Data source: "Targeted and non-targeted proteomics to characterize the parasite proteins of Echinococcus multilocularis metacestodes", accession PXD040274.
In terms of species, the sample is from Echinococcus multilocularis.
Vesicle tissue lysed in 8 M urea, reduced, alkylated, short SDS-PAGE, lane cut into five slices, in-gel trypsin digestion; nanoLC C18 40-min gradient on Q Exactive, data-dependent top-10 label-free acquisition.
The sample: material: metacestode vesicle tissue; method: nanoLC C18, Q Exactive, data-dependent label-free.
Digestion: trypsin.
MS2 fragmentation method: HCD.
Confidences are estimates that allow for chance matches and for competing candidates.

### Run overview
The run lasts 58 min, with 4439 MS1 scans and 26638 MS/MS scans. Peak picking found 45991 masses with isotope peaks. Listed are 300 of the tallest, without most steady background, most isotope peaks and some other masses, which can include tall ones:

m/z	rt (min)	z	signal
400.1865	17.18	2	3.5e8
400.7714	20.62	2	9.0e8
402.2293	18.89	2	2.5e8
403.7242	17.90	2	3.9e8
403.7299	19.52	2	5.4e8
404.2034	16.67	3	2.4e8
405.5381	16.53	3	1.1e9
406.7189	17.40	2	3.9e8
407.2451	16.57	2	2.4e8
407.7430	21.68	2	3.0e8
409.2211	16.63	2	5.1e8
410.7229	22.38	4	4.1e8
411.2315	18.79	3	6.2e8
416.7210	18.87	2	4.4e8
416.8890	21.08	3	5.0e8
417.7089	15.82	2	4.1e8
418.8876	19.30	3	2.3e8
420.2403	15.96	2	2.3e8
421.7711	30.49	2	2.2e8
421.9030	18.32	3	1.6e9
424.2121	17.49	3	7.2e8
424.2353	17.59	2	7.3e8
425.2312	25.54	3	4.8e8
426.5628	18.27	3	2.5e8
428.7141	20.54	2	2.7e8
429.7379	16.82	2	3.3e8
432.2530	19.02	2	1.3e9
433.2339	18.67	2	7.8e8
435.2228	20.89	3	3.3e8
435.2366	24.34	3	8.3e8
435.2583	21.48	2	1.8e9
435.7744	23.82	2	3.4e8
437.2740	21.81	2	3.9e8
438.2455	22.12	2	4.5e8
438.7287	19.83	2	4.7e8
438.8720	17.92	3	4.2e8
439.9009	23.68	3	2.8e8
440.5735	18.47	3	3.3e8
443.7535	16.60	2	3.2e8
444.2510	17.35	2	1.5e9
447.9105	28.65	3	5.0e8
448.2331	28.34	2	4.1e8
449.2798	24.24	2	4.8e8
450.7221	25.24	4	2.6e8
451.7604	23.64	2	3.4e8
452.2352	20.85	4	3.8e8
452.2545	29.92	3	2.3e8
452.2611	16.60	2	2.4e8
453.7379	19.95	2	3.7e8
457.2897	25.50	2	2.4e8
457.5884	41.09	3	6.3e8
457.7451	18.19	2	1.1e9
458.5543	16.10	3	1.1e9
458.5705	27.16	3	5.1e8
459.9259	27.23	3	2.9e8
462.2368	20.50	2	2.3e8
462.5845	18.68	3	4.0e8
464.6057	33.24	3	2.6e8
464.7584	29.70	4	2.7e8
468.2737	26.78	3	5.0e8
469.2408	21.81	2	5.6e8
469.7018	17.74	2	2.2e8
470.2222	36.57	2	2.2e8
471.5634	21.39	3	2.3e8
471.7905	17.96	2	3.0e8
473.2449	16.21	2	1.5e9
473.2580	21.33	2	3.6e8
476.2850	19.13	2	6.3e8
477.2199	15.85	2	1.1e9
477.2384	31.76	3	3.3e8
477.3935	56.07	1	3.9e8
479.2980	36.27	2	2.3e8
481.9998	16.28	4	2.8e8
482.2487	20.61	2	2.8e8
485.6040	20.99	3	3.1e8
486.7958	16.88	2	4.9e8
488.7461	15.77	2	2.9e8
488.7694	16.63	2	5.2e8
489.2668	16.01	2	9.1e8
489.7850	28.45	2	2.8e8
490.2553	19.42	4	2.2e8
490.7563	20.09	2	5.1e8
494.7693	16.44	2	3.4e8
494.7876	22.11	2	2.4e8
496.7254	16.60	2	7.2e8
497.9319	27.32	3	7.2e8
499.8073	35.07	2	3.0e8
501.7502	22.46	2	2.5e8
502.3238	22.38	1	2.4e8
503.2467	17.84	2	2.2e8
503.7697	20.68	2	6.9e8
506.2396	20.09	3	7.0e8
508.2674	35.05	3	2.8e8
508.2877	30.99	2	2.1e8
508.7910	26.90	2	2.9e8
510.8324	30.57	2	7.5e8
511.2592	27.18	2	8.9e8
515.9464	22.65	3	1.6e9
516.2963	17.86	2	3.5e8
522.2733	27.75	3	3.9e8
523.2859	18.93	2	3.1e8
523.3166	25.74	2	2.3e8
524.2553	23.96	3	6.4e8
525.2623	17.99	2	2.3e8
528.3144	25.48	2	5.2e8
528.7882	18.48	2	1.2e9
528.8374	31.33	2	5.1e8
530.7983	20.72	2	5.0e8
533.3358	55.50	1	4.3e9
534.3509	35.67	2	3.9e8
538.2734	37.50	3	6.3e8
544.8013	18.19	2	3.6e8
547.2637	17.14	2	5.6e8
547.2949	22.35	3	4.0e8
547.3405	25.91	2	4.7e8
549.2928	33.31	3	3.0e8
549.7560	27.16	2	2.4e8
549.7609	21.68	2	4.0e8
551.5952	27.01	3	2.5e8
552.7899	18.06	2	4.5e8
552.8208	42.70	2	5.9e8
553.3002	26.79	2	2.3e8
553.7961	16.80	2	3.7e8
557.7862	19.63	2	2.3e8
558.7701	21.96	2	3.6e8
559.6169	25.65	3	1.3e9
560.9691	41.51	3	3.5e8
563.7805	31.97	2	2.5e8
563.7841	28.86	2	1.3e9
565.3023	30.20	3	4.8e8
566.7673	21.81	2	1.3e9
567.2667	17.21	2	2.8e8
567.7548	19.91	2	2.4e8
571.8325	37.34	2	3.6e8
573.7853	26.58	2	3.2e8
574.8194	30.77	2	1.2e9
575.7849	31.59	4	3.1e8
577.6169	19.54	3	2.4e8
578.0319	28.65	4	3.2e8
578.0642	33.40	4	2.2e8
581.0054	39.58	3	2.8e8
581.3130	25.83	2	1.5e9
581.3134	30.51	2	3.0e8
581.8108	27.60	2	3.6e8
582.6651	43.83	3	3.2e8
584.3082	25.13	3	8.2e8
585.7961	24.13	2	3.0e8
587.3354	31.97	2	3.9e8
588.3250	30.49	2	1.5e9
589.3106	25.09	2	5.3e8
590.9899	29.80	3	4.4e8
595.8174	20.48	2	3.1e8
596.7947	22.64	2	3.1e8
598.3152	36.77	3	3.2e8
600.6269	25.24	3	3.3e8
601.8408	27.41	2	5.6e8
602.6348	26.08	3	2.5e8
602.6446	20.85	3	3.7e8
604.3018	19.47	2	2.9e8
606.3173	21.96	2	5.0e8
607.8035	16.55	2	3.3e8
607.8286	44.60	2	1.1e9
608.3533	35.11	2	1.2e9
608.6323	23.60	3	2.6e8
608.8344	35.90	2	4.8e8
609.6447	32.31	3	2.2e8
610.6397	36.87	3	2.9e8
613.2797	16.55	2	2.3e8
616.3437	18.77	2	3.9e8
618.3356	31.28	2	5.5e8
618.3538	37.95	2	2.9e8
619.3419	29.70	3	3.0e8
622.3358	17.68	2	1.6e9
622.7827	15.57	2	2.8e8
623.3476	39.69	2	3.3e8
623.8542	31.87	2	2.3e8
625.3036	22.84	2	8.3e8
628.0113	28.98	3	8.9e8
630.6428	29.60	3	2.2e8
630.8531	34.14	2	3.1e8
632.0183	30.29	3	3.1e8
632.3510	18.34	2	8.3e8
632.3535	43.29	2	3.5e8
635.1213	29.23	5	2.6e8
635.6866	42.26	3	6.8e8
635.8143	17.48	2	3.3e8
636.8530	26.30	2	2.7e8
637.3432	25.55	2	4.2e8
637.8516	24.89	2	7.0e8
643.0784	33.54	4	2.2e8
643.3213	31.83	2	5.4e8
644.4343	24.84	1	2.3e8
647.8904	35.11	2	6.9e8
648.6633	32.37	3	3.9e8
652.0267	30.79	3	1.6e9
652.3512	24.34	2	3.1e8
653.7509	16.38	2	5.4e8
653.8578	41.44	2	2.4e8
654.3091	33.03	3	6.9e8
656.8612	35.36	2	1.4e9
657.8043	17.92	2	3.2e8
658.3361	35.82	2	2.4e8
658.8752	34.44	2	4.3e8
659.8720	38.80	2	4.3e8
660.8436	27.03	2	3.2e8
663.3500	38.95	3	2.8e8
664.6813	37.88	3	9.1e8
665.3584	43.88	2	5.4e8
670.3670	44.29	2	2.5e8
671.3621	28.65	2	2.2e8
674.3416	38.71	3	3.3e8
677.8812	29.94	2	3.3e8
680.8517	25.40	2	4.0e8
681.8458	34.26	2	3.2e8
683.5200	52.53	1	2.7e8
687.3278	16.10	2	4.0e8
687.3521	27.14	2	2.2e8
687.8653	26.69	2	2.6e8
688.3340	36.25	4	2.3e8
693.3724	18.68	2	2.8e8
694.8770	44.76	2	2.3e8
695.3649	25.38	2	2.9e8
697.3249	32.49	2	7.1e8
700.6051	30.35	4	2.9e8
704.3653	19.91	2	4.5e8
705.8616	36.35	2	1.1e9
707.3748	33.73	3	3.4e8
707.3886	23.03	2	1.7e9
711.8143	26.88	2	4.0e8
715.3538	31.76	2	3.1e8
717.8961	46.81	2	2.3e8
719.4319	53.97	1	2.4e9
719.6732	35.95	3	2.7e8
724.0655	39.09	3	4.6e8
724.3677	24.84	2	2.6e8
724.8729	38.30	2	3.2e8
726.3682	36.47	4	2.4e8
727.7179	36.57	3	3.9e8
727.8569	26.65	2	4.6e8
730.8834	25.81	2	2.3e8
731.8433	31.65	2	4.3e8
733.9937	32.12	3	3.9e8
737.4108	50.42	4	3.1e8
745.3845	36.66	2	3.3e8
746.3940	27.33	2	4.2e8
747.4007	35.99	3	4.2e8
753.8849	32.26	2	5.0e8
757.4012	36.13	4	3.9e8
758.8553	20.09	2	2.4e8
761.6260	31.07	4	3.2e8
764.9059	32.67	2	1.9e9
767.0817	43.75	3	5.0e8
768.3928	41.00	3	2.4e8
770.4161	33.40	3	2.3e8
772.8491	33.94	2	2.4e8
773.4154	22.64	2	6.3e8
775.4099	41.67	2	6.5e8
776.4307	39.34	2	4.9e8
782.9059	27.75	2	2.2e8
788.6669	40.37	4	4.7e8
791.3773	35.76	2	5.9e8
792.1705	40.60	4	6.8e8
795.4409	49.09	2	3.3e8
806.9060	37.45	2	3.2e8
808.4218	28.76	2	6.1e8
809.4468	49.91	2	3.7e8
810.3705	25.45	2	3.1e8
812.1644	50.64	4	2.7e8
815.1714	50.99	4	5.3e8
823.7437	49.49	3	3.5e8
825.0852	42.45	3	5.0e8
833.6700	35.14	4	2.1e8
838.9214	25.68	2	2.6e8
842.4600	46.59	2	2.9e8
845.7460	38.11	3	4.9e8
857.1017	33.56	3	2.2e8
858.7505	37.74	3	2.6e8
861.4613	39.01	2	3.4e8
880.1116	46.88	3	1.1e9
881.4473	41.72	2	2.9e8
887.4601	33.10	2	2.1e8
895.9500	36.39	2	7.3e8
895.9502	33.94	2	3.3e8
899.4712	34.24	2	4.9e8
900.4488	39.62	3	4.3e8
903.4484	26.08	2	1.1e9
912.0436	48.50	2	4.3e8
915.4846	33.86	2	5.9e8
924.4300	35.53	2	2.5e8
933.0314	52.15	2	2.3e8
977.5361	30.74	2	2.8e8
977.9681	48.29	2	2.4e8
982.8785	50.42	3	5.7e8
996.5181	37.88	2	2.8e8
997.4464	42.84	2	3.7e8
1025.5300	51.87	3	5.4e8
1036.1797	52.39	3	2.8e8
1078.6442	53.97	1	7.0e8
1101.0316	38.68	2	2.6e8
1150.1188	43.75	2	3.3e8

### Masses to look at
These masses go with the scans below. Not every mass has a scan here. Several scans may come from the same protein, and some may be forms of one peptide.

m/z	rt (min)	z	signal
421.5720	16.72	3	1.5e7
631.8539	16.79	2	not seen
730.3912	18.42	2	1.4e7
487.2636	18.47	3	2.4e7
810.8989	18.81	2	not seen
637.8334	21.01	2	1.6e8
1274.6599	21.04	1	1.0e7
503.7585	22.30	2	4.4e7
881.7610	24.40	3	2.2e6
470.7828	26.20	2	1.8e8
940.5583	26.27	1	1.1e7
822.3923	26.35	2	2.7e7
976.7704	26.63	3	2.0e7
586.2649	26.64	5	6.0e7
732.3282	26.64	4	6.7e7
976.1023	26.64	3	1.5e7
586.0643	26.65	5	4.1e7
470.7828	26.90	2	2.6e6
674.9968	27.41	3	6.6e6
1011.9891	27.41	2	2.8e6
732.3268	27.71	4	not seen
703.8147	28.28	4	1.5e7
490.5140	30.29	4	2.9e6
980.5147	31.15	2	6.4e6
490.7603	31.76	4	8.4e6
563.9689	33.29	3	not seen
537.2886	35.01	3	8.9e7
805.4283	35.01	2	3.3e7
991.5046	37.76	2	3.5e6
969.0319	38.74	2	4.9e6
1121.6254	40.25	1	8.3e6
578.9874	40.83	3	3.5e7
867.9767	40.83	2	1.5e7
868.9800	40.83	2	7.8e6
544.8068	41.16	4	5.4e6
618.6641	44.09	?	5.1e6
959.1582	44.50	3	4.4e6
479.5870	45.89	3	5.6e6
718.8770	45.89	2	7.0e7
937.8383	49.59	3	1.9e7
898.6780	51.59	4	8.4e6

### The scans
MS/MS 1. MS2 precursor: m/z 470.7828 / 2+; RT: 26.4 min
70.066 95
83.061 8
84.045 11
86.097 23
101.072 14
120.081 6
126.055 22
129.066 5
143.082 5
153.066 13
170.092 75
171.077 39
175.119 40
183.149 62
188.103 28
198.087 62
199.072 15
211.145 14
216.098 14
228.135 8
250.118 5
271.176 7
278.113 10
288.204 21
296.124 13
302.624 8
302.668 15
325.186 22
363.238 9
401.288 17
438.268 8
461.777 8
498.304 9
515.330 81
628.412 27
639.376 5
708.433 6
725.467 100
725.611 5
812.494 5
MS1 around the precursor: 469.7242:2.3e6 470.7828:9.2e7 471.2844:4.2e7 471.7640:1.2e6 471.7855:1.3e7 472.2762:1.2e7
Identified fragments:
175.119 y1 +R
288.204 y2 +I
401.288 y3 +I
515.330 y4 +N
628.412 y5 +I
725.467 y6 +P
363.238 y6^2
812.494 y7 +S
216.098 b2 +QS
271.176 y2-NH3
498.304 y4-NH3
198.087 b2-H2O
199.072 b2-NH3
296.124 b3-NH3
101.072 a1
188.103 a2
461.777 precursor-H2O^2
183.149 internal PI-CO
211.145 internal PI
228.135 internal IN
325.186 internal PIN
438.268 internal PINI
70.066 imm P
84.045 imm Q-NH3
86.097 imm L/I
First choice: QSPINIIR [99%]
From: Carbonic anhydrase (EmuJ_000535400, A0A068Y7B2)

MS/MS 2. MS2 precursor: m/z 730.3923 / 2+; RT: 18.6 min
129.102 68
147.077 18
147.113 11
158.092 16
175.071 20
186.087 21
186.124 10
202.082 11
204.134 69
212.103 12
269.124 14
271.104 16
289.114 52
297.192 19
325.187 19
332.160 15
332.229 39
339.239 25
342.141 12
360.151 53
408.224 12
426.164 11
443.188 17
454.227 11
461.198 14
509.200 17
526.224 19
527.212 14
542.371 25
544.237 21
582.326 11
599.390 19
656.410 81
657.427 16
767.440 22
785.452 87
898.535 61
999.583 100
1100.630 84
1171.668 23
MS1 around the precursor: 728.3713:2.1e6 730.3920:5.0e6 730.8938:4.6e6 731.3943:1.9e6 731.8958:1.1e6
Identified fragments:
147.113 y1 +K
204.134 y2 +G
332.229 y3 +K
542.371 y5 +PL
599.390 y6 +G
656.410 y7 +G
785.452 y8 +E
898.535 y9 +I
999.583 y10 +T
1100.630 y11 +T
1171.668 y12 +A
175.071 b2 +SS
289.114 b3 +N
360.151 b4 +A
461.198 b5 +T
129.102 y1-H2O
186.124 y2-H2O
767.440 y8-H2O
271.104 b3-H2O
342.141 b4-H2O
443.188 b5-H2O
544.237 b6-H2O
147.077 a2
158.092 internal NA-CO
186.087 internal NA
202.082 internal SN
212.103 internal GGP
325.187 internal GGPL
339.239 internal PLK
First choice: SSNATTIEGGPLKGK [99%]
From: Carbonic anhydrase (EmuJ_000535400, A0A068Y7B2)

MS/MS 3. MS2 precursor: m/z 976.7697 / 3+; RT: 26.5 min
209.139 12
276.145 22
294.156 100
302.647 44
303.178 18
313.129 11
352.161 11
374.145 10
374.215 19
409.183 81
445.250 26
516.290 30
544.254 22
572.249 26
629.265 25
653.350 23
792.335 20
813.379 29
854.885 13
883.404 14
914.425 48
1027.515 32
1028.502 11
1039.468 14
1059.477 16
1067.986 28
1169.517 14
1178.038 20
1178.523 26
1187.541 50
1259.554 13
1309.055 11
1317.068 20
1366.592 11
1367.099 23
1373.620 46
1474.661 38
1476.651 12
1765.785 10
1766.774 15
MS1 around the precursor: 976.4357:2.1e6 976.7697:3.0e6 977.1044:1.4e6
Identified fragments:
303.178 y3 +GAR
374.215 y4 +A
445.250 y5 +A
516.290 y6 +A
653.350 y7 +H
813.379 y8 +C[Carbamidomethyl]
914.425 y9 +T
1027.515 y10 +L
1187.541 y11 +C[Carbamidomethyl]
1373.620 y12 +W
1474.661 y13 +T
854.885 y15^2 +PH
1765.785 y16 +G
883.404 y16^2
1039.468 y19^2 +PTN
1067.986 y20^2 +G
1178.038 y22^2 +GY
1259.554 y23^2 +Y
1317.068 y24^2 +D
1366.592 y25^2 +V
294.156 b3 +GHV
409.183 b4 +D
572.249 b5 +Y
629.265 b6 +G
792.335 b7 +Y
1169.517 y11-H2O
1059.477 y20-NH3^2
276.145 b3-H2O
544.254 a5
352.161 internal HVD
1367.099 y25^2 isotope
1766.774 y16 isotope
First choice: GHVDYGYGPTNGPHTWC[Carbamidomethyl]LTC[Carbamidomethyl]HAAAGAR as its M+2 isotope [99%]
From: Carbonic anhydrase (EmuJ_000535400, A0A068Y7B2)

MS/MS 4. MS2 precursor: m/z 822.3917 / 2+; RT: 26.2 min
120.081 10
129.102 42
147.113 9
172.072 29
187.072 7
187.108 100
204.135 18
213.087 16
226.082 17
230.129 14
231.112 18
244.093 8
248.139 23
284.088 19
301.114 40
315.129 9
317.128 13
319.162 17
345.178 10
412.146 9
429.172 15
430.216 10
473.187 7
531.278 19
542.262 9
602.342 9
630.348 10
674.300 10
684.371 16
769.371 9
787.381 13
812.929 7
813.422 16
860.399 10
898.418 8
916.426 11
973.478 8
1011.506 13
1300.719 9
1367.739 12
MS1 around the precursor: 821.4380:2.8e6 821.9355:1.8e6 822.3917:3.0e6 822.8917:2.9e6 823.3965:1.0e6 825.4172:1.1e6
Identified fragments: none
First choice: unassigned

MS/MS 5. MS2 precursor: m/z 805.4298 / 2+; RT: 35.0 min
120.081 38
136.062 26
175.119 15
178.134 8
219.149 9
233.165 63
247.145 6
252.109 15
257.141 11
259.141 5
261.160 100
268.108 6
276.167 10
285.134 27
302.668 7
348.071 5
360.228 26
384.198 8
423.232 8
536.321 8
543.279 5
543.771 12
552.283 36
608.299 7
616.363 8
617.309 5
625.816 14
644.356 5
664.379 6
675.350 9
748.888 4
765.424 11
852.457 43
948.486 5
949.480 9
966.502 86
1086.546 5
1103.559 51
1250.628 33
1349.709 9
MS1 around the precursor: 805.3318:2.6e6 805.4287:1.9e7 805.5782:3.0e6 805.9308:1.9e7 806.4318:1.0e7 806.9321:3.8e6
Identified fragments:
175.119 y1 +R
276.167 y2 +T
423.232 y3 +F
536.321 y4 +L
664.379 y5 +Q
765.424 y6 +T
852.457 y7 +S
966.502 y8 +N
1103.559 y9 +H
552.283 y9^2
1250.628 y10 +F
625.816 y10^2
1349.709 y11 +V
675.350 y11^2
748.888 y12^2 +F
261.160 b2 +LF
360.228 b3 +V
644.356 b5 +FH
259.141 y2-NH3
948.486 y8-H2O
949.480 y8-NH3
543.279 y9-H2O^2
543.771 y9-NH3^2
617.309 y10-NH3^2
233.165 a2
616.363 a5
219.149 internal FV-CO
247.145 internal FV
252.109 internal HN
257.141 internal FH-CO
285.134 internal FH
120.081 imm F
First choice: LFVFHNSTQLFTR [99%]
From: Carbonic anhydrase (EmuJ_000535400, A0A068Y7B2)

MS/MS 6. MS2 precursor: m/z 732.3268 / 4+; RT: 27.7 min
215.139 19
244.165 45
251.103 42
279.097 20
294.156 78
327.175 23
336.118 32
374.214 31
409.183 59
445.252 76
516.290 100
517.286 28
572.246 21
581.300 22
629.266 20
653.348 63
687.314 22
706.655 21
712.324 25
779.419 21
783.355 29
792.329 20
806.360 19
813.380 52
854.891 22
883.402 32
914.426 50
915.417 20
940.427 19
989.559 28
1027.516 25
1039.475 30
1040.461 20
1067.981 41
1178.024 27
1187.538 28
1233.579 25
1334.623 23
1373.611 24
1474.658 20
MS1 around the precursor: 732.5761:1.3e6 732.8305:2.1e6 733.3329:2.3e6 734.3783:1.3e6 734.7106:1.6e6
Identified fragments:
374.214 y4
445.252 y5 +A
516.290 y6 +A
653.348 y7 +H
327.175 y7^2
813.380 y8 +C[Carbamidomethyl]
914.426 y9 +T
1027.516 y10 +L
1187.538 y11 +C[Carbamidomethyl]
1373.611 y12 +W
687.314 y12^2
1474.658 y13 +T
806.360 y14^2 +H
854.891 y15^2 +P
883.402 y16^2 +G
940.427 y17^2 +N
1039.475 y19^2 +PT
1067.981 y20^2 +G
712.324 y20^3
1178.024 y22^2 +GY
294.156 b3 +GHV
409.183 b4 +D
572.246 b5 +Y
629.266 b6 +G
792.329 b7 +Y
215.139 internal LT
251.103 internal DY-CO
279.097 internal DY
336.118 internal DYG
First choice: GHVDYGYGPTNGPHTWC[Carbamidomethyl]LTC[Carbamidomethyl]HAAAGAR [99%]
From: Carbonic anhydrase (EmuJ_000535400, A0A068Y7B2)

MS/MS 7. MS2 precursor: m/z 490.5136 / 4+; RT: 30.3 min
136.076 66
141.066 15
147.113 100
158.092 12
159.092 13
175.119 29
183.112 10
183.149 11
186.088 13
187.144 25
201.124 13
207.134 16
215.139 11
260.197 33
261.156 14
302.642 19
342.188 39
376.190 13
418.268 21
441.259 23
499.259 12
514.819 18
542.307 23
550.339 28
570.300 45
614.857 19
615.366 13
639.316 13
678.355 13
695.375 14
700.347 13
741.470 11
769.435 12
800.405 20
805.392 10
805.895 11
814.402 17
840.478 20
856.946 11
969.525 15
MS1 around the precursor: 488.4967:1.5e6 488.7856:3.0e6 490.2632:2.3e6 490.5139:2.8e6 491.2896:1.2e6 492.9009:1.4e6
Identified fragments:
147.113 y1 +K
260.197 y2 +I
418.268 y4 +SA
514.819 y9^2
550.339 y10^2 +A
614.857 y11^2 +E
186.088 b2 +AN
342.188 b3 +R
441.259 b4 +V
570.300 b5 +E
814.402 b14^2
201.124 y4-NH3^2
800.405 y14-NH3^2
805.392 b14-H2O^2
805.895 b14-NH3^2
158.092 a2
542.307 a5
499.259 internal NRVE
First choice: ANRVEC[Carbamidomethyl]EAMRPLISAIK as its M+1 isotope [99%]
From: Carbonic anhydrase (EmuJ_000535400, A0A068Y7B2)

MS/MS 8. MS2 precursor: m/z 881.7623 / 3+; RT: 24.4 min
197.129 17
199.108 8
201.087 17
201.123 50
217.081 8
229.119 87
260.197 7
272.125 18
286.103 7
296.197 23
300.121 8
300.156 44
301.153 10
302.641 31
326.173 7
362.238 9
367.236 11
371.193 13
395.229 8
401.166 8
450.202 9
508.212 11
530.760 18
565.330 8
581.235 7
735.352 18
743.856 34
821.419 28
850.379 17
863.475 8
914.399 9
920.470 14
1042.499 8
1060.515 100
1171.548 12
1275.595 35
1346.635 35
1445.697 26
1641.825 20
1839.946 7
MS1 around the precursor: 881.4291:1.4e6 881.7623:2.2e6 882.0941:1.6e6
Identified fragments:
362.238 y3 +SKK
735.352 y6 +DEE
850.379 y7 +D
1060.515 y9 +PI
530.760 y9^2
1275.595 y11 +SQ
1346.635 y12 +A
1445.697 y13 +V
1641.825 y15 +PV
821.419 y15^2
1839.946 y17 +PT
920.470 y17^2
229.119 b2 +VE
300.156 b3 +A
371.193 b4 +A
1042.499 y9-H2O
1171.548 y10-NH3
201.123 a2
197.129 internal PV
199.108 internal PT
201.087 internal EA
217.081 internal ES
272.125 internal EAA
296.197 internal PVV
326.173 internal PID
367.236 internal PVVA
395.229 internal PTPV
401.166 internal EAAE
565.330 internal PTPVVA
First choice: VEAAESSEPTPVVASQPIDDEESKK as its M+1 isotope [99%]
From: Na:H exchange regulatory cofactor NHE RF2 (EmuJ_000743800, A0A068YCD6)

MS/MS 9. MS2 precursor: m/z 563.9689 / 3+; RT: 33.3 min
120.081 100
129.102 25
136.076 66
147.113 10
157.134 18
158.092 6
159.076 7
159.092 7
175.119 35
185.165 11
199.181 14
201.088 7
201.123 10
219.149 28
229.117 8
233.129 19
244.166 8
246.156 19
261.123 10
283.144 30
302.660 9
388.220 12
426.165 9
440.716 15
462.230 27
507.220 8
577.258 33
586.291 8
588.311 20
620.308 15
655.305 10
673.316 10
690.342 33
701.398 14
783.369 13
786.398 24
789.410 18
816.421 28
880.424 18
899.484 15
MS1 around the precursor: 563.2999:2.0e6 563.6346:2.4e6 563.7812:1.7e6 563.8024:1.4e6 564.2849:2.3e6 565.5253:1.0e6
Identified fragments:
175.119 y1 +R
246.156 y2 +A
462.230 y4 +SE
577.258 y5 +D
690.342 y6 +L
789.410 y7 +V
673.316 b7
786.398 b8 +L
899.484 b9 +L
158.092 y1-NH3
655.305 b7-H2O
First choice: KGGDEVSLLVLDSEAR as its M+2 isotope [99%]
From: Na:H exchange regulatory cofactor NHE RF2 (EmuJ_000743800, A0A068YCD6)

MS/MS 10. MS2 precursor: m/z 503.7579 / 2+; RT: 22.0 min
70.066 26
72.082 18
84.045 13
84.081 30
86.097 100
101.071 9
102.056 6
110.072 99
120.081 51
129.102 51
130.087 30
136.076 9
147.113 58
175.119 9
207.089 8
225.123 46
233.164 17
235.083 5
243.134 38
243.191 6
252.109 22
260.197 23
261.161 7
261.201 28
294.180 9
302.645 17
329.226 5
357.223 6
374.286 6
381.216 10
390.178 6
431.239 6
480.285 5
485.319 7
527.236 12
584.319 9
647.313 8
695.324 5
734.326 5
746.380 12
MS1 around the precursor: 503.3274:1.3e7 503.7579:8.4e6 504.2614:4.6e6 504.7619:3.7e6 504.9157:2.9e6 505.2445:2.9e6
Identified fragments:
147.113 y1 +K
294.180 y2 +F
381.216 y3 +S
480.285 y4 +V
252.109 b2 +HN
527.236 b4 +FQ
129.102 y1-H2O
130.087 y1-NH3
235.083 b2-NH3
695.324 b6-H2O
390.178 internal NFQ
72.082 imm V
84.045 imm Q-NH3
84.081 imm K-NH3
101.071 imm Q
110.072 imm H
120.081 imm F
First choice: HNFQVSFK [99%]
From: Carbonic anhydrase (EmuJ_000535400, A0A068Y7B2)

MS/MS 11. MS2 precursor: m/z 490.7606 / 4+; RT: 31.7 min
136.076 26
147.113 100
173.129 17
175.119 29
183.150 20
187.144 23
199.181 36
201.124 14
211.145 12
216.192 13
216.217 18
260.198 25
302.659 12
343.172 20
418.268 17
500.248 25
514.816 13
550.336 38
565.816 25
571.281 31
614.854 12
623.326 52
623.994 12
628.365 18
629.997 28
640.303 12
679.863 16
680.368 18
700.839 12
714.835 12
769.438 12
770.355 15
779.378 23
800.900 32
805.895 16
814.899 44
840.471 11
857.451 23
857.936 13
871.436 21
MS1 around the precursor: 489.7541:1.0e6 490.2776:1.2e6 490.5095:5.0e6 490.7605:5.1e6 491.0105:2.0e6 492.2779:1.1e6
Identified fragments:
147.113 y1 +K
260.198 y2 +I
418.268 y4 +SA
514.816 y9^2
550.336 y10^2 +A
614.854 y11^2 +E
629.997 y16^3
343.172 b3 +AN[Deamidated]R
571.281 b5 +VE
714.835 b12^2
814.899 b14^2 +IS
201.124 y4-NH3^2
805.895 b14-H2O^2
183.150 internal PL-CO
211.145 internal PL
500.248 internal N[Deamidated]RVE
First choice: AN[Deamidated]RVEC[Carbamidomethyl]EAMRPLISAIK as its M+1 isotope [70%]; none of these [30%]
From: Carbonic anhydrase (EmuJ_000535400, A0A068Y7B2), if the peptide is right

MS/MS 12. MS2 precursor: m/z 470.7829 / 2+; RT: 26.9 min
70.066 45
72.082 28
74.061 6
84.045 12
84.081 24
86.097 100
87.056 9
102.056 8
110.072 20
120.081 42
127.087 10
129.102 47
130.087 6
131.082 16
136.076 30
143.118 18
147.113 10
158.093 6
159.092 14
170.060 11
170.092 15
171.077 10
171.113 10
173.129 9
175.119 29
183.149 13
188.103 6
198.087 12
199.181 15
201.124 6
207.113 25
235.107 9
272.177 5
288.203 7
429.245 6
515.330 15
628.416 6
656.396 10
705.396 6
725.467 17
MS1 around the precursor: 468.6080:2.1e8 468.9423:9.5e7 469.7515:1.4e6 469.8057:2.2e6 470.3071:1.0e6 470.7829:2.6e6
Same precursor as scan 1. Recurring here: that scan's y1, y2, y4, y5 and y6.
Identified fragments:
175.119 y1 +R
288.203 y2 +I
515.330 y4 +NI
628.416 y5 +I
725.467 y6 +P
158.093 y1-NH3
198.087 b2-H2O
188.103 a2
70.066 imm P
84.045 imm Q-NH3
86.097 imm L/I
87.056 imm N
First choice: QSPINIIR [99%]
From: Carbonic anhydrase (EmuJ_000535400, A0A068Y7B2)

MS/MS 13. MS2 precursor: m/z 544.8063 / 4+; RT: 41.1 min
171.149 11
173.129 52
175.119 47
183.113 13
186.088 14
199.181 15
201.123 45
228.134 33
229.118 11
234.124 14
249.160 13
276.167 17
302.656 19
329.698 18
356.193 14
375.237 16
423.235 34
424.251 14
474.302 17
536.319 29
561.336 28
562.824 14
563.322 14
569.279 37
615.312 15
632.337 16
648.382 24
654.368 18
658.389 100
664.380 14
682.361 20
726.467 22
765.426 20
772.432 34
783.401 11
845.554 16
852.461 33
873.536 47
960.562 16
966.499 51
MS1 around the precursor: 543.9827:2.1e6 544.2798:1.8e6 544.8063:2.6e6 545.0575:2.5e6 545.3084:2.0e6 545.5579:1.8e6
Against scan 5, the neutral mass is about 566.35 Da heavier. Shared peaks include scan 5's y1, y2, y3, y4, y5, y6, y7 and y8.
Identified fragments:
175.119 y1 +R
276.167 y2 +T
423.235 y3 +F
536.319 y4 +L
664.380 y5 +Q
765.426 y6 +T
852.461 y7 +S
966.499 y8 +N
201.123 b2 +LS
183.113 b2-H2O
654.368 b11-NH3^2
173.129 a2
726.467 internal PLRLFV
First choice: LSPLRLFVFHNSTQLFTR [99%]
From: Carbonic anhydrase (EmuJ_000535400, A0A068Y7B2)

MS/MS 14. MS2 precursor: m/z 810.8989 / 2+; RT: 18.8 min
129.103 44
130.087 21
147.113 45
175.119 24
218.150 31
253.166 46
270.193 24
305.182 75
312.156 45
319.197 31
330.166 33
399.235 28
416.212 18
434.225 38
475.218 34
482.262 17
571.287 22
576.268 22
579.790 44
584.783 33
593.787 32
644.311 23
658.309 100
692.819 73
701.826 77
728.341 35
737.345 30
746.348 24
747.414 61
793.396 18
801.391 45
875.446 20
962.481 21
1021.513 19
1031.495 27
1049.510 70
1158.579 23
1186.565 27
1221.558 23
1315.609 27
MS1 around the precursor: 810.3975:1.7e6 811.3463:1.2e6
Identified fragments: none
First choice: unidentified
A peptide near this m/z would explain some peaks: IREPMTFSSHESAK/2 at m/z 810.39, with y1 147.113, y2 218.150, b2 270.193, y3 305.182, b3 399.235, y4 434.225, y5 571.287, b7 875.446, b8 962.481, b9 1049.510, b10 1186.565, y11 1221.558, b11 1315.609

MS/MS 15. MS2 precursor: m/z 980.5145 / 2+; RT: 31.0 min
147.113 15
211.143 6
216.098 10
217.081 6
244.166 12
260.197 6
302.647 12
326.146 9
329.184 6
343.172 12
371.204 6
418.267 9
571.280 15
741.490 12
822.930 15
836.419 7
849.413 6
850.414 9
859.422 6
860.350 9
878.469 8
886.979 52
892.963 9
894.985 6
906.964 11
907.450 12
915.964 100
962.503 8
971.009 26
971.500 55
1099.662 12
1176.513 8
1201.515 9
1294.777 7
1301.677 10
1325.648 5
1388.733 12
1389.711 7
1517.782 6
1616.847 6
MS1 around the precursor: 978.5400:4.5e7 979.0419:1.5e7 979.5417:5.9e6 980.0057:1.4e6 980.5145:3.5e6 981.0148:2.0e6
Identified fragments:
147.113 y1 +K
260.197 y2 +I
418.267 y4 +SA
741.490 y7 +PLI
1099.662 y10 +AMR
1388.733 y12 +C[Carbamidomethyl]E
1517.782 y13 +E
1616.847 y14 +V
886.979 y15^2 +R
343.172 b3 +AN[Deamidated]R
571.280 b5 +VE
860.350 b7 +C[Carbamidomethyl]E
850.414 b15^2
906.964 b16^2 +I
878.469 y15-NH3^2
326.146 b3-NH3
1201.515 b10-NH3
971.009 precursor-H2O^2
971.500 precursor-NH3^2
211.143 internal PL
371.204 internal N[Deamidated]RV
First choice: AN[Deamidated]RVEC[Carbamidomethyl]EAMRPLISAIK as its M+1 isotope [90%]
From: Carbonic anhydrase (EmuJ_000535400, A0A068Y7B2)

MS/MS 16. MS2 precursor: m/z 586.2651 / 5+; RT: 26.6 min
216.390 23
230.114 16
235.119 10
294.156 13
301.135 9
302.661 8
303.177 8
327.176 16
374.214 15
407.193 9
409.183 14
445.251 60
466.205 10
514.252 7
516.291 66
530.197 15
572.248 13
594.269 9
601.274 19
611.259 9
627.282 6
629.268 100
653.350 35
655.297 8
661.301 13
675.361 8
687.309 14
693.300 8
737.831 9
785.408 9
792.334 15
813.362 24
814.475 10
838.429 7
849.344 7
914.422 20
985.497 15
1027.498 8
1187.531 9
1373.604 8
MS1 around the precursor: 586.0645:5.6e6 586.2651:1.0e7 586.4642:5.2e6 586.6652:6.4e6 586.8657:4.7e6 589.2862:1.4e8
Identified fragments:
303.177 y3 +GAR
374.214 y4 +A
445.251 y5 +A
516.291 y6 +A
653.350 y7 +H
327.176 y7^2
407.193 y8^2 +C[Carbamidomethyl]
914.422 y9 +T
1027.498 y10 +L
514.252 y10^2
1187.531 y11 +C[Carbamidomethyl]
594.269 y11^2
1373.604 y12 +W
687.309 y12^2
737.831 y13^2 +T
627.282 y17^3
294.156 b3 +GHV
409.183 b4 +D
572.248 b5 +Y
629.268 b6 +G
792.334 b7 +Y
849.344 b8 +G
611.259 b6-H2O
601.274 a6
235.119 internal PH
First choice: GHVDYGYGPTNGPHTWC[Carbamidomethyl]LTC[Carbamidomethyl]HAAAGAR as its M+1 isotope [95%]; GHVDYGYGPTN[Deamidated]GPHTWC[Carbamidomethyl]LTC[Carbamidomethyl]HAAAGAR [5%]
From: Carbonic anhydrase (EmuJ_000535400, A0A068Y7B2)

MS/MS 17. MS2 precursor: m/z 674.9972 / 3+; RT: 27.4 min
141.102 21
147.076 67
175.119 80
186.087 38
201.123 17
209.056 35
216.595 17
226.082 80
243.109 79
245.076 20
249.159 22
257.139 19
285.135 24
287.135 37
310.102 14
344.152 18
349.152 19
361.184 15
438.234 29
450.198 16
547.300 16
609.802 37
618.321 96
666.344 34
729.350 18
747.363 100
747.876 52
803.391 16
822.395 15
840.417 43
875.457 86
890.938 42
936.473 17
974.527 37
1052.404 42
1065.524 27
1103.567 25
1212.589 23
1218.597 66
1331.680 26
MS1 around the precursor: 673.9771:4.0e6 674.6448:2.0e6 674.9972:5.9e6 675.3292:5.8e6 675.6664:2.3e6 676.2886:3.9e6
Identified fragments:
175.119 y1 +R
361.184 y3 +AD
618.321 y6 +GSL
747.363 y7 +E
875.457 y8 +K
438.234 y8^2
974.527 y9 +V
1103.567 y10 +E
1218.597 y11 +D
609.802 y11^2
1331.680 y12 +I
666.344 y12^2
747.876 y13^2 +Y
840.417 y15^2 +GQ
890.938 y16^2 +T
243.109 b2 +NQ
729.350 y7-H2O
803.391 y14-NH3^2
226.082 b2-NH3
186.087 internal GQ
201.123 internal SL
245.076 internal DE
287.135 internal QTG
349.152 internal GQY
450.198 internal TGQY
First choice: NQTGQYIDEVKEGSLADR [99%]
From: Na:H exchange regulatory cofactor NHE RF2 (EmuJ_000743800, A0A068YCD6)

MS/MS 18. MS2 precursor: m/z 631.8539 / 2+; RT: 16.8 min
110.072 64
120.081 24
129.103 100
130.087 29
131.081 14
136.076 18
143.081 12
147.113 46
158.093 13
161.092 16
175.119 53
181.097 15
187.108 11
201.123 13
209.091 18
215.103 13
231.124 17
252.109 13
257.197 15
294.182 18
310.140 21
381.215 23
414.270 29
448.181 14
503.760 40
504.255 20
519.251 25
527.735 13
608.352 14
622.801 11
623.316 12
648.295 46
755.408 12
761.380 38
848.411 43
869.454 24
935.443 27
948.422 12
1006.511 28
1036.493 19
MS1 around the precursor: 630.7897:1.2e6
Against scan 10, this peptide measures about 256.19 Da heavier. Shared peaks include that scan's y1, y2 and y3.
Identified fragments:
147.113 y1 +K
294.182 y2 +F
381.215 y3 +S
755.408 y6 +FQV
869.454 y7 +N
1006.511 y8 +H
503.760 y8^2
257.197 b2 +KK
129.103 y1-H2O
130.087 y1-NH3
110.072 imm H
120.081 imm F
First choice: KKHNFQVSFK [99%]
From: Carbonic anhydrase (EmuJ_000535400, A0A068Y7B2)

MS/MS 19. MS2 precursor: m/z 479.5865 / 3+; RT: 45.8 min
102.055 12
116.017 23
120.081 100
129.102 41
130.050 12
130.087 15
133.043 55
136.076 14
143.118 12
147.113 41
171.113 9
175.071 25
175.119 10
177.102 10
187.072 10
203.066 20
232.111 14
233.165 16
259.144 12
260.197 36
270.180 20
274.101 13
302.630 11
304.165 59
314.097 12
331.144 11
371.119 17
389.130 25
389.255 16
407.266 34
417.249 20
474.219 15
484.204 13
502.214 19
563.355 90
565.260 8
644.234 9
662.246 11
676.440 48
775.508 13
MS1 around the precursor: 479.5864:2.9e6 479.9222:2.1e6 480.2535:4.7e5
Identified fragments:
147.113 y1 +K
260.197 y2 +L
407.266 y3 +F
563.355 y5 +GV
676.440 y6 +I
775.508 y7 +V
203.066 b2 +DS
389.130 b4 +EG
502.214 b5 +L
662.246 b6 +C[Carbamidomethyl]
129.102 y1-H2O
130.087 y1-NH3
389.255 y3-H2O
314.097 b3-H2O
371.119 b4-H2O
484.204 b5-H2O
644.234 b6-H2O
175.071 a2
474.219 a5
143.118 internal GL-CO
171.113 internal GL
187.072 internal EG
270.180 internal VIG
274.101 internal SEG
304.165 internal GVF
331.144 internal GLC[Carbamidomethyl]
417.249 internal IGVF
102.055 imm E
120.081 imm F
133.043 imm C(cam)
First choice: DSEGLC[Carbamidomethyl]VIGVFLK [99%]
From: Carbonic anhydrase (EmuJ_000535400, A0A068Y7B2)

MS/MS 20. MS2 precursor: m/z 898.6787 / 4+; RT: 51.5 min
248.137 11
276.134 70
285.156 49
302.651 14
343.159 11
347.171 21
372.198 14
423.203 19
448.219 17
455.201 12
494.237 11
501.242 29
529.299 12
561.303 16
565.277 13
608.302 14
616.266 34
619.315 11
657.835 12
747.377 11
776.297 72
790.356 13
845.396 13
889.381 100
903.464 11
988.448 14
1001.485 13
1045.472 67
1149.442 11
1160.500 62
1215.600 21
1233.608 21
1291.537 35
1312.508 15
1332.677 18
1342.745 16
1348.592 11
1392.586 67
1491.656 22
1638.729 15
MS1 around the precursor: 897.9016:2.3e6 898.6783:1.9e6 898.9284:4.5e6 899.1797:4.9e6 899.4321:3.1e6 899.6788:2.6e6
Identified fragments: none
First choice: not identified

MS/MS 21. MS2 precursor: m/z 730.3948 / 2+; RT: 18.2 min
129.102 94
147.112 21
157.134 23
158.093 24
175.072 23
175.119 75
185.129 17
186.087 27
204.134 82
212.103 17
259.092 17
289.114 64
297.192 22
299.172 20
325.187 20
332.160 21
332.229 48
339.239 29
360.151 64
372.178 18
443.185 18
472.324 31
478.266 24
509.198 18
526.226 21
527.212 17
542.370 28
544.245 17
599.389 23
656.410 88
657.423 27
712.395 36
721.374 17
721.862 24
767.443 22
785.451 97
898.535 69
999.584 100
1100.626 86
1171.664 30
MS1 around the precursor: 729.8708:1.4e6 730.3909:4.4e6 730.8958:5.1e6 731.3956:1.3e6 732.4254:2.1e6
Same precursor as scan 2 and at about the same time. Shared peaks include that scan's y5, y6, y7, y8, y9, y10, y11 and y12.
Identified fragments:
147.112 y1 +K
204.134 y2 +G
332.229 y3 +K
542.370 y5 +PL
599.389 y6 +G
656.410 y7 +G
785.451 y8 +E
898.535 y9 +I
999.584 y10 +T
1100.626 y11 +T
1171.664 y12 +A
175.072 b2 +SS
289.114 b3 +N
360.151 b4 +A
129.102 y1-H2O
767.443 y8-H2O
443.185 b5-H2O
158.093 internal NA-CO
186.087 internal NA
212.103 internal GGP
325.187 internal GGPL
339.239 internal PLK
First choice: SSNATTIEGGPLKGK [99%]
From: Carbonic anhydrase (EmuJ_000535400, A0A068Y7B2)

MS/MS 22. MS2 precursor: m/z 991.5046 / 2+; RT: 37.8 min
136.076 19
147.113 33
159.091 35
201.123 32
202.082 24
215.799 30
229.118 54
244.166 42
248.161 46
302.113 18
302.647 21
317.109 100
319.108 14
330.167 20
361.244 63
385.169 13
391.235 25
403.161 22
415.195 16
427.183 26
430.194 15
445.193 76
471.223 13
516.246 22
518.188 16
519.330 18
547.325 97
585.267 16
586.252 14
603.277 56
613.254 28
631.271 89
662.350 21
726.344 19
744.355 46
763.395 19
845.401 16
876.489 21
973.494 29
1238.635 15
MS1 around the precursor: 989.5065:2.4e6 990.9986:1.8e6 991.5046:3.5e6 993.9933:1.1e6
Identified fragments: none
First choice: no reliable match

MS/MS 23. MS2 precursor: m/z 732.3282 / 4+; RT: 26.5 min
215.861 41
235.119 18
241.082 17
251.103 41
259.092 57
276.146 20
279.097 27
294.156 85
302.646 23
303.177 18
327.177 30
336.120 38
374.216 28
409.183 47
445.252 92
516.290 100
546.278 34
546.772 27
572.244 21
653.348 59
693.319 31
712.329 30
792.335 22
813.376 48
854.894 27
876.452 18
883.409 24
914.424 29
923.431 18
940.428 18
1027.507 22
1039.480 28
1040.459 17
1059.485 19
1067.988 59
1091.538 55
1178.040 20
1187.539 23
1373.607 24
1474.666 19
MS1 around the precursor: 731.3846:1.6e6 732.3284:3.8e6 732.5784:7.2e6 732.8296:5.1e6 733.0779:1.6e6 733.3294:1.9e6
The same precursor as scan 6. The peaks in common include that scan's y13, y15^2, y16^2, y17^2, y19^2, y20^2, y20^3 and y22^2.
Identified fragments:
303.177 y3 +GAR
374.216 y4 +A
445.252 y5 +A
516.290 y6 +A
653.348 y7 +H
327.177 y7^2
813.376 y8 +C[Carbamidomethyl]
914.424 y9 +T
1027.507 y10 +L
1187.539 y11 +C[Carbamidomethyl]
1373.607 y12 +W
1474.666 y13 +T
854.894 y15^2 +PH
883.409 y16^2 +G
940.428 y17^2 +N
1039.480 y19^2 +PT
693.319 y19^3
1067.988 y20^2 +G
712.329 y20^3
1178.040 y22^2 +GY
294.156 b3 +GHV
409.183 b4 +D
572.244 b5 +Y
792.335 b7 +GY
1059.485 y20-NH3^2
276.146 b3-H2O
235.119 internal PH
251.103 internal DY-CO
279.097 internal DY
336.120 internal DYG
First choice: GHVDYGYGPTNGPHTWC[Carbamidomethyl]LTC[Carbamidomethyl]HAAAGAR [99%]
From: Carbonic anhydrase (EmuJ_000535400, A0A068Y7B2)

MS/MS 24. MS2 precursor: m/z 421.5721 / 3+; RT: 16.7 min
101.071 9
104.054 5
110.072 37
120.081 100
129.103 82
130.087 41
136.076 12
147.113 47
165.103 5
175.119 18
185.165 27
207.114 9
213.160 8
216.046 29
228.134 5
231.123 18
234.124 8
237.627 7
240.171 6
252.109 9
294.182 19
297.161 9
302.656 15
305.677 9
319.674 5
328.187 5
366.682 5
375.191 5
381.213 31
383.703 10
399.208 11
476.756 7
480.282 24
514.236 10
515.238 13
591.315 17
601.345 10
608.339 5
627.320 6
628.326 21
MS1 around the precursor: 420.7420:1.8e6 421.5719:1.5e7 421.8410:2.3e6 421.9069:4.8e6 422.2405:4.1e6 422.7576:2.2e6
Same neutral mass as scan 18, in a different charge state and at about the same time. The peaks in common include that scan's y1, y2 and y3.
Identified fragments:
147.113 y1 +K
294.182 y2 +F
381.213 y3 +S
480.282 y4 +V
608.339 y5 +Q
129.103 b2^2 +KK
328.187 b5^2 +HNF
130.087 y1-NH3
591.315 y5-NH3
240.171 b2-NH3
319.674 b5-NH3^2
383.703 b6-NH3^2
476.756 b8-NH3^2
228.134 internal QV
252.109 internal HN
101.071 imm Q
110.072 imm H
120.081 imm F
First choice: KKHNFQVSFK [99%]
From: Carbonic anhydrase (EmuJ_000535400, A0A068Y7B2)

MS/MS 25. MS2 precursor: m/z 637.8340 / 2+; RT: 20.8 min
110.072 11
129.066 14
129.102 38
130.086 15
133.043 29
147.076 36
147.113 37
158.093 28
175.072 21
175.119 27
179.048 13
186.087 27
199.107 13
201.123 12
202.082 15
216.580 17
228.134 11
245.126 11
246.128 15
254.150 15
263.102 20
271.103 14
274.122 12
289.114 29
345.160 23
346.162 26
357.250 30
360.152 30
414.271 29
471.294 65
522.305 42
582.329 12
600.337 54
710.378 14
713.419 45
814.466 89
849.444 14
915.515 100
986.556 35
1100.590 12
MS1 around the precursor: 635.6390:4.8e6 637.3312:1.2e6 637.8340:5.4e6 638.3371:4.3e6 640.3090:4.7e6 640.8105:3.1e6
Compared with scan 2, this peptide measures about 185.12 Da lighter. Recurring here: scan 2's b2, b3, b4 and y1. Moved by the same mass: scan 2's y5 to 357.250 (y3 here), y6 to 414.271 (y4 here), y7 to 471.294 (y5 here), y8 to 600.337 (y6 here), y9 to 713.419 (y7 here).
Identified fragments:
147.113 y1 +K
357.250 y3 +PL
414.271 y4 +G
471.294 y5 +G
600.337 y6 +E
713.419 y7 +I
814.466 y8 +T
915.515 y9 +T
986.556 y10 +A
1100.590 y11 +N
175.072 b2 +SS
289.114 b3 +N
360.152 b4 +A
129.102 y1-H2O
130.086 y1-NH3
582.329 y6-H2O
271.103 b3-H2O
147.076 a2
158.093 internal NA-CO
186.087 internal NA
202.082 internal SN
First choice: SSNATTIEGGPLK [99%]
From: Carbonic anhydrase (EmuJ_000535400, A0A068Y7B2)

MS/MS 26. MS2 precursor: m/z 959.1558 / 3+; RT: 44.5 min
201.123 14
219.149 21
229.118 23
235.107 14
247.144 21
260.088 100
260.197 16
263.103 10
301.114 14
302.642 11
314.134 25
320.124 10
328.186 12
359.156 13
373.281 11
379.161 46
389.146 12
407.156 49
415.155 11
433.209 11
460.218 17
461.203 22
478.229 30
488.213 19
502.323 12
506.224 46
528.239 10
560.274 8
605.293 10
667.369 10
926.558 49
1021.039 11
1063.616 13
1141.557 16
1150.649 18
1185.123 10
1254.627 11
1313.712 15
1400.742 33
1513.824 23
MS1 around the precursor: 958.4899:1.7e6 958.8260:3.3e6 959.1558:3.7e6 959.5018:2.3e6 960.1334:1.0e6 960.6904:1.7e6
Identified fragments:
260.197 y2 +IK
373.281 y3 +L
502.323 y4 +E
926.558 y8
1063.616 y9 +H
1150.649 y10 +S
1313.712 y11 +Y
1400.742 y12 +S
1513.824 y13 +L
1185.123 y21^2
260.088 b3 +SGD
407.156 b4 +F
506.224 b5 +V
605.293 b6 +V
389.146 b4-H2O
488.213 b5-H2O
379.161 a4
478.229 a5
201.123 internal LS
219.149 internal FV-CO
229.118 internal VE
235.107 internal DF-CO
247.144 internal FV
263.103 internal DF
301.114 internal GEN
320.124 internal GDF
328.186 internal VVE
667.369 internal PEVVEL
First choice: SGDFVVEVN[Deamidated]GENILSYSHPEVVELIK as its M+1 isotope [60%]; SGDFVVEVNGENILSYSHPEVVELIK as its M+2 isotope [20%]; SGDFVVEVNGEN[Deamidated]ILSYSHPEVVELIK as its M+1 isotope [10%]
From: Na:H exchange regulatory cofactor NHE RF2 (EmuJ_000743800, A0A068YCD6)

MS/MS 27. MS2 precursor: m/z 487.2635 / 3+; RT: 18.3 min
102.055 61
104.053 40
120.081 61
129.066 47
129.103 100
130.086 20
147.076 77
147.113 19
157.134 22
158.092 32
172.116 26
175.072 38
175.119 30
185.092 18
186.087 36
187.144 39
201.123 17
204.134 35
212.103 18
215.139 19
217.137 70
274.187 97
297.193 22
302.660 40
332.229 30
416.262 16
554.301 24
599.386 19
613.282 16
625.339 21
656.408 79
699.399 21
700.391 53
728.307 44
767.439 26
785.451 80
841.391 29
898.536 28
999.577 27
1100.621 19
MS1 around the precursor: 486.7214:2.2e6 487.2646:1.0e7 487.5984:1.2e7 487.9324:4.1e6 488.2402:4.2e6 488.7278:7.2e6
Same neutral mass as scan 2, in a different charge state and at about the same time. The peaks in common include scan 2's y2, y3, y6, y7, y8, y9, y10 and y11.
Identified fragments:
147.113 y1 +K
204.134 y2 +G
332.229 y3 +K
599.386 y6 +GPL
656.408 y7 +G
785.451 y8 +E
898.536 y9 +I
999.577 y10 +T
1100.621 y11 +T
175.072 b2 +SS
129.103 y1-H2O
130.086 y1-NH3
767.439 y8-H2O
147.076 a2
212.103 internal GGP
102.055 imm E
First choice: SSNATTIEGGPLKGK [99%]
From: Carbonic anhydrase (EmuJ_000535400, A0A068Y7B2)

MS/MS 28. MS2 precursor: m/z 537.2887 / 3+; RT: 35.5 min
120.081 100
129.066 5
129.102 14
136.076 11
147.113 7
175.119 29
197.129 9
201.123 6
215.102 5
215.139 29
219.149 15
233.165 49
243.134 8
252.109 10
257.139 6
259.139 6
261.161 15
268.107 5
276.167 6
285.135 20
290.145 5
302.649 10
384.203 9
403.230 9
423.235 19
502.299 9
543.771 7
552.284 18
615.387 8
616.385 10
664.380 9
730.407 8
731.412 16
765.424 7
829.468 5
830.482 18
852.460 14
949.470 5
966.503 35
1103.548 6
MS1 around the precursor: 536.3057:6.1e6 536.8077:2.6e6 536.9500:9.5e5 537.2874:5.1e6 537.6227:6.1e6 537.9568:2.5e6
Same neutral mass as scan 5, in a different charge state and at about the same time. The peaks in common include that scan's y1, y2, y3, y5, y6, y7, y8 and y9^2.
Identified fragments:
175.119 y1 +R
276.167 y2 +T
423.235 y3 +F
664.380 y5 +QL
765.424 y6 +T
852.460 y7 +S
966.503 y8 +N
552.284 y9^2 +H
261.161 b2 +LF
259.139 y2-NH3
949.470 y8-NH3
543.771 y9-NH3^2
233.165 a2
252.109 internal HN
257.139 internal FH-CO
285.135 internal FH
384.203 internal VFH
120.081 imm F
First choice: LFVFHNSTQLFTR [99%]
From: Carbonic anhydrase (EmuJ_000535400, A0A068Y7B2)
Likely interfering peptide: EIVDLVLDR/2 at m/z 536.31, with b2 243.134, y2 290.145, y3 403.230, y4 502.299, y5 615.387, y6 730.407

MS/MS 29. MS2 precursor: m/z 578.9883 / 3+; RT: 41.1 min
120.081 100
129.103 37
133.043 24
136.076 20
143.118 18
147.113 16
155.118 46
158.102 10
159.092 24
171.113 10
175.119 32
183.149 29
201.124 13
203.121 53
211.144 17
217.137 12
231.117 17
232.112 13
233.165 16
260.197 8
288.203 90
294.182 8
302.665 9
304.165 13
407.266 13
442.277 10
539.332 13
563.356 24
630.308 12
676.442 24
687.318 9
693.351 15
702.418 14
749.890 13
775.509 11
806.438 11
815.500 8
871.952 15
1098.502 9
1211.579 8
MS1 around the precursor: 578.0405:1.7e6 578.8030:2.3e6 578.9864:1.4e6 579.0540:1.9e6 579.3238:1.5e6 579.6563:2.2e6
Compared with scan 19, the neutral mass is about 298.21 Da heavier. Shared peaks include scan 19's y1, y2, y3, y5, y6 and y7.
Identified fragments:
147.113 y1 +K
260.197 y2 +L
407.266 y3 +F
563.356 y5 +GV
676.442 y6 +I
775.509 y7 +V
171.113 b2 +AV
630.308 b6
129.103 y1-H2O
143.118 a2
304.165 internal GVF
120.081 imm F
133.043 imm C(cam)
First choice: AVKDSEGLC[Carbamidomethyl]VIGVFLK [99%]
From: Carbonic anhydrase (EmuJ_000535400, A0A068Y7B2)

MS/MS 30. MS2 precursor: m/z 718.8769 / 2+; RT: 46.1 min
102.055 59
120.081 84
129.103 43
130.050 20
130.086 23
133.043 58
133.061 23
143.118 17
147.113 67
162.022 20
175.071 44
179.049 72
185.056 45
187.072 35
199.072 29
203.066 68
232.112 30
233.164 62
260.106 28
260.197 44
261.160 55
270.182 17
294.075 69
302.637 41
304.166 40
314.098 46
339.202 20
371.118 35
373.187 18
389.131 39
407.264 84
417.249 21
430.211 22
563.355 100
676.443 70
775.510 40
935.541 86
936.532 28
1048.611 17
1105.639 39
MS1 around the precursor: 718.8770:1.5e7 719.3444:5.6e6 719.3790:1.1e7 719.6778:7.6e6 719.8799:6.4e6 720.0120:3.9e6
The same neutral mass as scan 19, at another charge and at about the same time. Recurring here: that scan's b2, b4, y1, y2, y3, y5, y6 and y7.
Identified fragments:
147.113 y1 +K
260.197 y2 +L
407.264 y3 +F
563.355 y5 +GV
676.443 y6 +I
775.510 y7 +V
935.541 y8 +C[Carbamidomethyl]
1048.611 y9 +L
1105.639 y10 +G
203.066 b2 +DS
389.131 b4 +EG
129.103 y1-H2O
130.086 y1-NH3
185.056 b2-H2O
314.098 b3-H2O
371.118 b4-H2O
175.071 a2
187.072 internal EG
232.112 internal C[Carbamidomethyl]V-CO
233.164 internal FL-CO
260.106 internal C[Carbamidomethyl]V
261.160 internal FL
270.182 internal VIG
304.166 internal GVF
373.187 internal LC[Carbamidomethyl]V
417.249 internal IGVF
430.211 internal GLC[Carbamidomethyl]V
102.055 imm E
120.081 imm F
133.043 imm C(cam)
First choice: DSEGLC[Carbamidomethyl]VIGVFLK [99%]
From: Carbonic anhydrase (EmuJ_000535400, A0A068Y7B2)

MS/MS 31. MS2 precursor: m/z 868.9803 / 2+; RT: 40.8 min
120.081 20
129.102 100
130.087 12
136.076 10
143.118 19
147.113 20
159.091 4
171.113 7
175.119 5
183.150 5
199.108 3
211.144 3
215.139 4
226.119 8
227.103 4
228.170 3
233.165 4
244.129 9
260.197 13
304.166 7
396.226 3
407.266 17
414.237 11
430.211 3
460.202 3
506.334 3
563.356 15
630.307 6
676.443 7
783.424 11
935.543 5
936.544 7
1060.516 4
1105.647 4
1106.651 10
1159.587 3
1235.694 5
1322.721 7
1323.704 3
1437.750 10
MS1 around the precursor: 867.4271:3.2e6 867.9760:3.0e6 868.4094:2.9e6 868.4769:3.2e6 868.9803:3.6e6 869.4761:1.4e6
Identified fragments:
147.113 y1 +K
260.197 y2 +L
407.266 y3 +F
506.334 y4 +V
563.356 y5 +G
676.443 y6 +I
935.543 y8 +C[Carbamidomethyl]V
1105.647 y10 +GL
171.113 b2 +AV
414.237 b4 +KD
630.307 b6 +SE
129.102 y1-H2O
130.087 y1-NH3
396.226 b4-H2O
143.118 a2
228.170 internal VK
244.129 internal KD
304.166 internal GVF
430.211 internal GLC[Carbamidomethyl]V
460.202 internal KDSE
120.081 imm F
936.544 y8 isotope
1106.651 y10 isotope
First choice: AVKDSEGLC[Carbamidomethyl]VIGVFLK as its M+2 isotope [99%]
From: Carbonic anhydrase (EmuJ_000535400, A0A068Y7B2)

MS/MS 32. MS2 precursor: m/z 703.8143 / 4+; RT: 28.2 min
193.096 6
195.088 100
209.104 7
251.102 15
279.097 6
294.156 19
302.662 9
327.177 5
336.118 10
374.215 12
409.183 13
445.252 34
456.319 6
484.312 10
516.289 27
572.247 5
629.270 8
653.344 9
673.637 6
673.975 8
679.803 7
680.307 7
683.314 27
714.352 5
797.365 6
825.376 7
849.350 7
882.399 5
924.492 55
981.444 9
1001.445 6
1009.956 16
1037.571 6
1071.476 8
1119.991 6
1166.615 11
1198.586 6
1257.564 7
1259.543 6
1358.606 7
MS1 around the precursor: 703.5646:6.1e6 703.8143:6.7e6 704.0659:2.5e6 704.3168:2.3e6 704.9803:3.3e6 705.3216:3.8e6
Compared with scan 6, this peptide measures about 114.05 Da lighter. Shared peaks include that scan's b4, b5, b6, y4, y5, y6, y7 and y7^2.
Identified fragments:
374.215 y4
445.252 y5 +A
516.289 y6 +A
653.344 y7 +H
327.177 y7^2
195.088 b2 +GH
294.156 b3 +V
409.183 b4 +D
572.247 b5 +Y
629.270 b6 +G
849.350 b8 +YG
209.104 internal HA
251.102 internal DY-CO
279.097 internal DY
336.118 internal DYG
First choice: GHVDYGYGPTNGPHTWCLTCHAAAGAR [90%]
From: Carbonic anhydrase (EmuJ_000535400, A0A068Y7B2)

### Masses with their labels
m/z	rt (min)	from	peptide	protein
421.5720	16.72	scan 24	KKHNFQVSFK	Carbonic anhydrase (A0A068Y7B2)
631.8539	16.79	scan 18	KKHNFQVSFK	Carbonic anhydrase (A0A068Y7B2)
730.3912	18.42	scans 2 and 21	SSNATTIEGGPLKGK	Carbonic anhydrase (A0A068Y7B2)
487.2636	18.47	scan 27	SSNATTIEGGPLKGK	Carbonic anhydrase (A0A068Y7B2)
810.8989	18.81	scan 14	no label	-
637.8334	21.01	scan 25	SSNATTIEGGPLK	Carbonic anhydrase (A0A068Y7B2)
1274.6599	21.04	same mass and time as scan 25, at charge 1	SSNATTIEGGPLK	Carbonic anhydrase (A0A068Y7B2)
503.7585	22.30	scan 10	HNFQVSFK	Carbonic anhydrase (A0A068Y7B2)
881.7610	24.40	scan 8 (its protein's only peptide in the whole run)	VEAAESSEPTPVVASQPIDDEESKK as its M+1 isotope	Na:H exchange regulatory cofactor NHE RF2 (A0A068YCD6) (rests on one peptide)
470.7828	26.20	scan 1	QSPINIIR	Carbonic anhydrase (A0A068Y7B2)
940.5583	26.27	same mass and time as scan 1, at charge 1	QSPINIIR	Carbonic anhydrase (A0A068Y7B2)
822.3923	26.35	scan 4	no label	-
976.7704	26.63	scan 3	GHVDYGYGPTNGPHTWC[Carbamidomethyl]LTC[Carbamidomethyl]HAAAGAR as its M+2 isotope	Carbonic anhydrase (A0A068Y7B2)
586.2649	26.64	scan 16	GHVDYGYGPTNGPHTWC[Carbamidomethyl]LTC[Carbamidomethyl]HAAAGAR as its M+1 isotope	Carbonic anhydrase (A0A068Y7B2)
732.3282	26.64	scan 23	GHVDYGYGPTNGPHTWC[Carbamidomethyl]LTC[Carbamidomethyl]HAAAGAR	Carbonic anhydrase (A0A068Y7B2)
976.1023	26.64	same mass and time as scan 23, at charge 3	GHVDYGYGPTNGPHTWC[Carbamidomethyl]LTC[Carbamidomethyl]HAAAGAR	Carbonic anhydrase (A0A068Y7B2)
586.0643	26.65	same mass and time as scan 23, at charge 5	GHVDYGYGPTNGPHTWC[Carbamidomethyl]LTC[Carbamidomethyl]HAAAGAR	Carbonic anhydrase (A0A068Y7B2)
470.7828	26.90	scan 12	QSPINIIR	Carbonic anhydrase (A0A068Y7B2)
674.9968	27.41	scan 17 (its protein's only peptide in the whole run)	NQTGQYIDEVKEGSLADR	Na:H exchange regulatory cofactor NHE RF2 (A0A068YCD6) (rests on one peptide)
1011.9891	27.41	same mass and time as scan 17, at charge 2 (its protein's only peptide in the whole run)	NQTGQYIDEVKEGSLADR	Na:H exchange regulatory cofactor NHE RF2 (A0A068YCD6) (rests on one peptide)
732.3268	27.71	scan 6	GHVDYGYGPTNGPHTWC[Carbamidomethyl]LTC[Carbamidomethyl]HAAAGAR	Carbonic anhydrase (A0A068Y7B2)
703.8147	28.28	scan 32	GHVDYGYGPTNGPHTWCLTCHAAAGAR	Carbonic anhydrase (A0A068Y7B2)
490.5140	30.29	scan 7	ANRVEC[Carbamidomethyl]EAMRPLISAIK as its M+1 isotope	Carbonic anhydrase (A0A068Y7B2)
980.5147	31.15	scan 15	AN[Deamidated]RVEC[Carbamidomethyl]EAMRPLISAIK as its M+1 isotope	Carbonic anhydrase (A0A068Y7B2)
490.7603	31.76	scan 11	AN[Deamidated]RVEC[Carbamidomethyl]EAMRPLISAIK as its M+1 isotope (uncertain)	Carbonic anhydrase (A0A068Y7B2), if the peptide is right
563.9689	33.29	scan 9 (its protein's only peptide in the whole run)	KGGDEVSLLVLDSEAR as its M+2 isotope	Na:H exchange regulatory cofactor NHE RF2 (A0A068YCD6) (rests on one peptide)
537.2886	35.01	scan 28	LFVFHNSTQLFTR	Carbonic anhydrase (A0A068Y7B2)
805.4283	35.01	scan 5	LFVFHNSTQLFTR	Carbonic anhydrase (A0A068Y7B2)
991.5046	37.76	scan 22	no label	-
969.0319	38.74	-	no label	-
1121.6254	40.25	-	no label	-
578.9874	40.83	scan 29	AVKDSEGLC[Carbamidomethyl]VIGVFLK	Carbonic anhydrase (A0A068Y7B2)
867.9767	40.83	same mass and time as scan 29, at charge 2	AVKDSEGLC[Carbamidomethyl]VIGVFLK	Carbonic anhydrase (A0A068Y7B2)
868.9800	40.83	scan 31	AVKDSEGLC[Carbamidomethyl]VIGVFLK as its M+2 isotope	Carbonic anhydrase (A0A068Y7B2)
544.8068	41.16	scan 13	LSPLRLFVFHNSTQLFTR	Carbonic anhydrase (A0A068Y7B2)
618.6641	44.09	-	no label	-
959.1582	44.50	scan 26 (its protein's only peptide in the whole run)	SGDFVVEVN[Deamidated]GENILSYSHPEVVELIK as its M+1 isotope (uncertain)	Na:H exchange regulatory cofactor NHE RF2 (A0A068YCD6) (rests on one peptide)
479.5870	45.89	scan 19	DSEGLC[Carbamidomethyl]VIGVFLK	Carbonic anhydrase (A0A068Y7B2)
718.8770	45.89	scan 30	DSEGLC[Carbamidomethyl]VIGVFLK	Carbonic anhydrase (A0A068Y7B2)
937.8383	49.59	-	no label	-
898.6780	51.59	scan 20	no label	-

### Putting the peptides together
- Scans 1, 2, 3, 5, 6, 7, 10, 12, 13, 15, 16, 18, 19, 21, 23, 24, 25, 27, 28, 29, 30, 31 and 32: 11 peptides of Carbonic anhydrase (EmuJ_000535400, A0A068Y7B2). These scans cover residues 6-40, 49-91 and 137-169 of its 310 residues. Scan 11 may belong here too.
- Scans 8, 9, 17 and 26: 4 peptides of Na:H exchange regulatory cofactor NHE RF2 (EmuJ_000743800, A0A068YCD6). These scans cover residues 27-44, 49-90 and 134-158 of its 242 residues.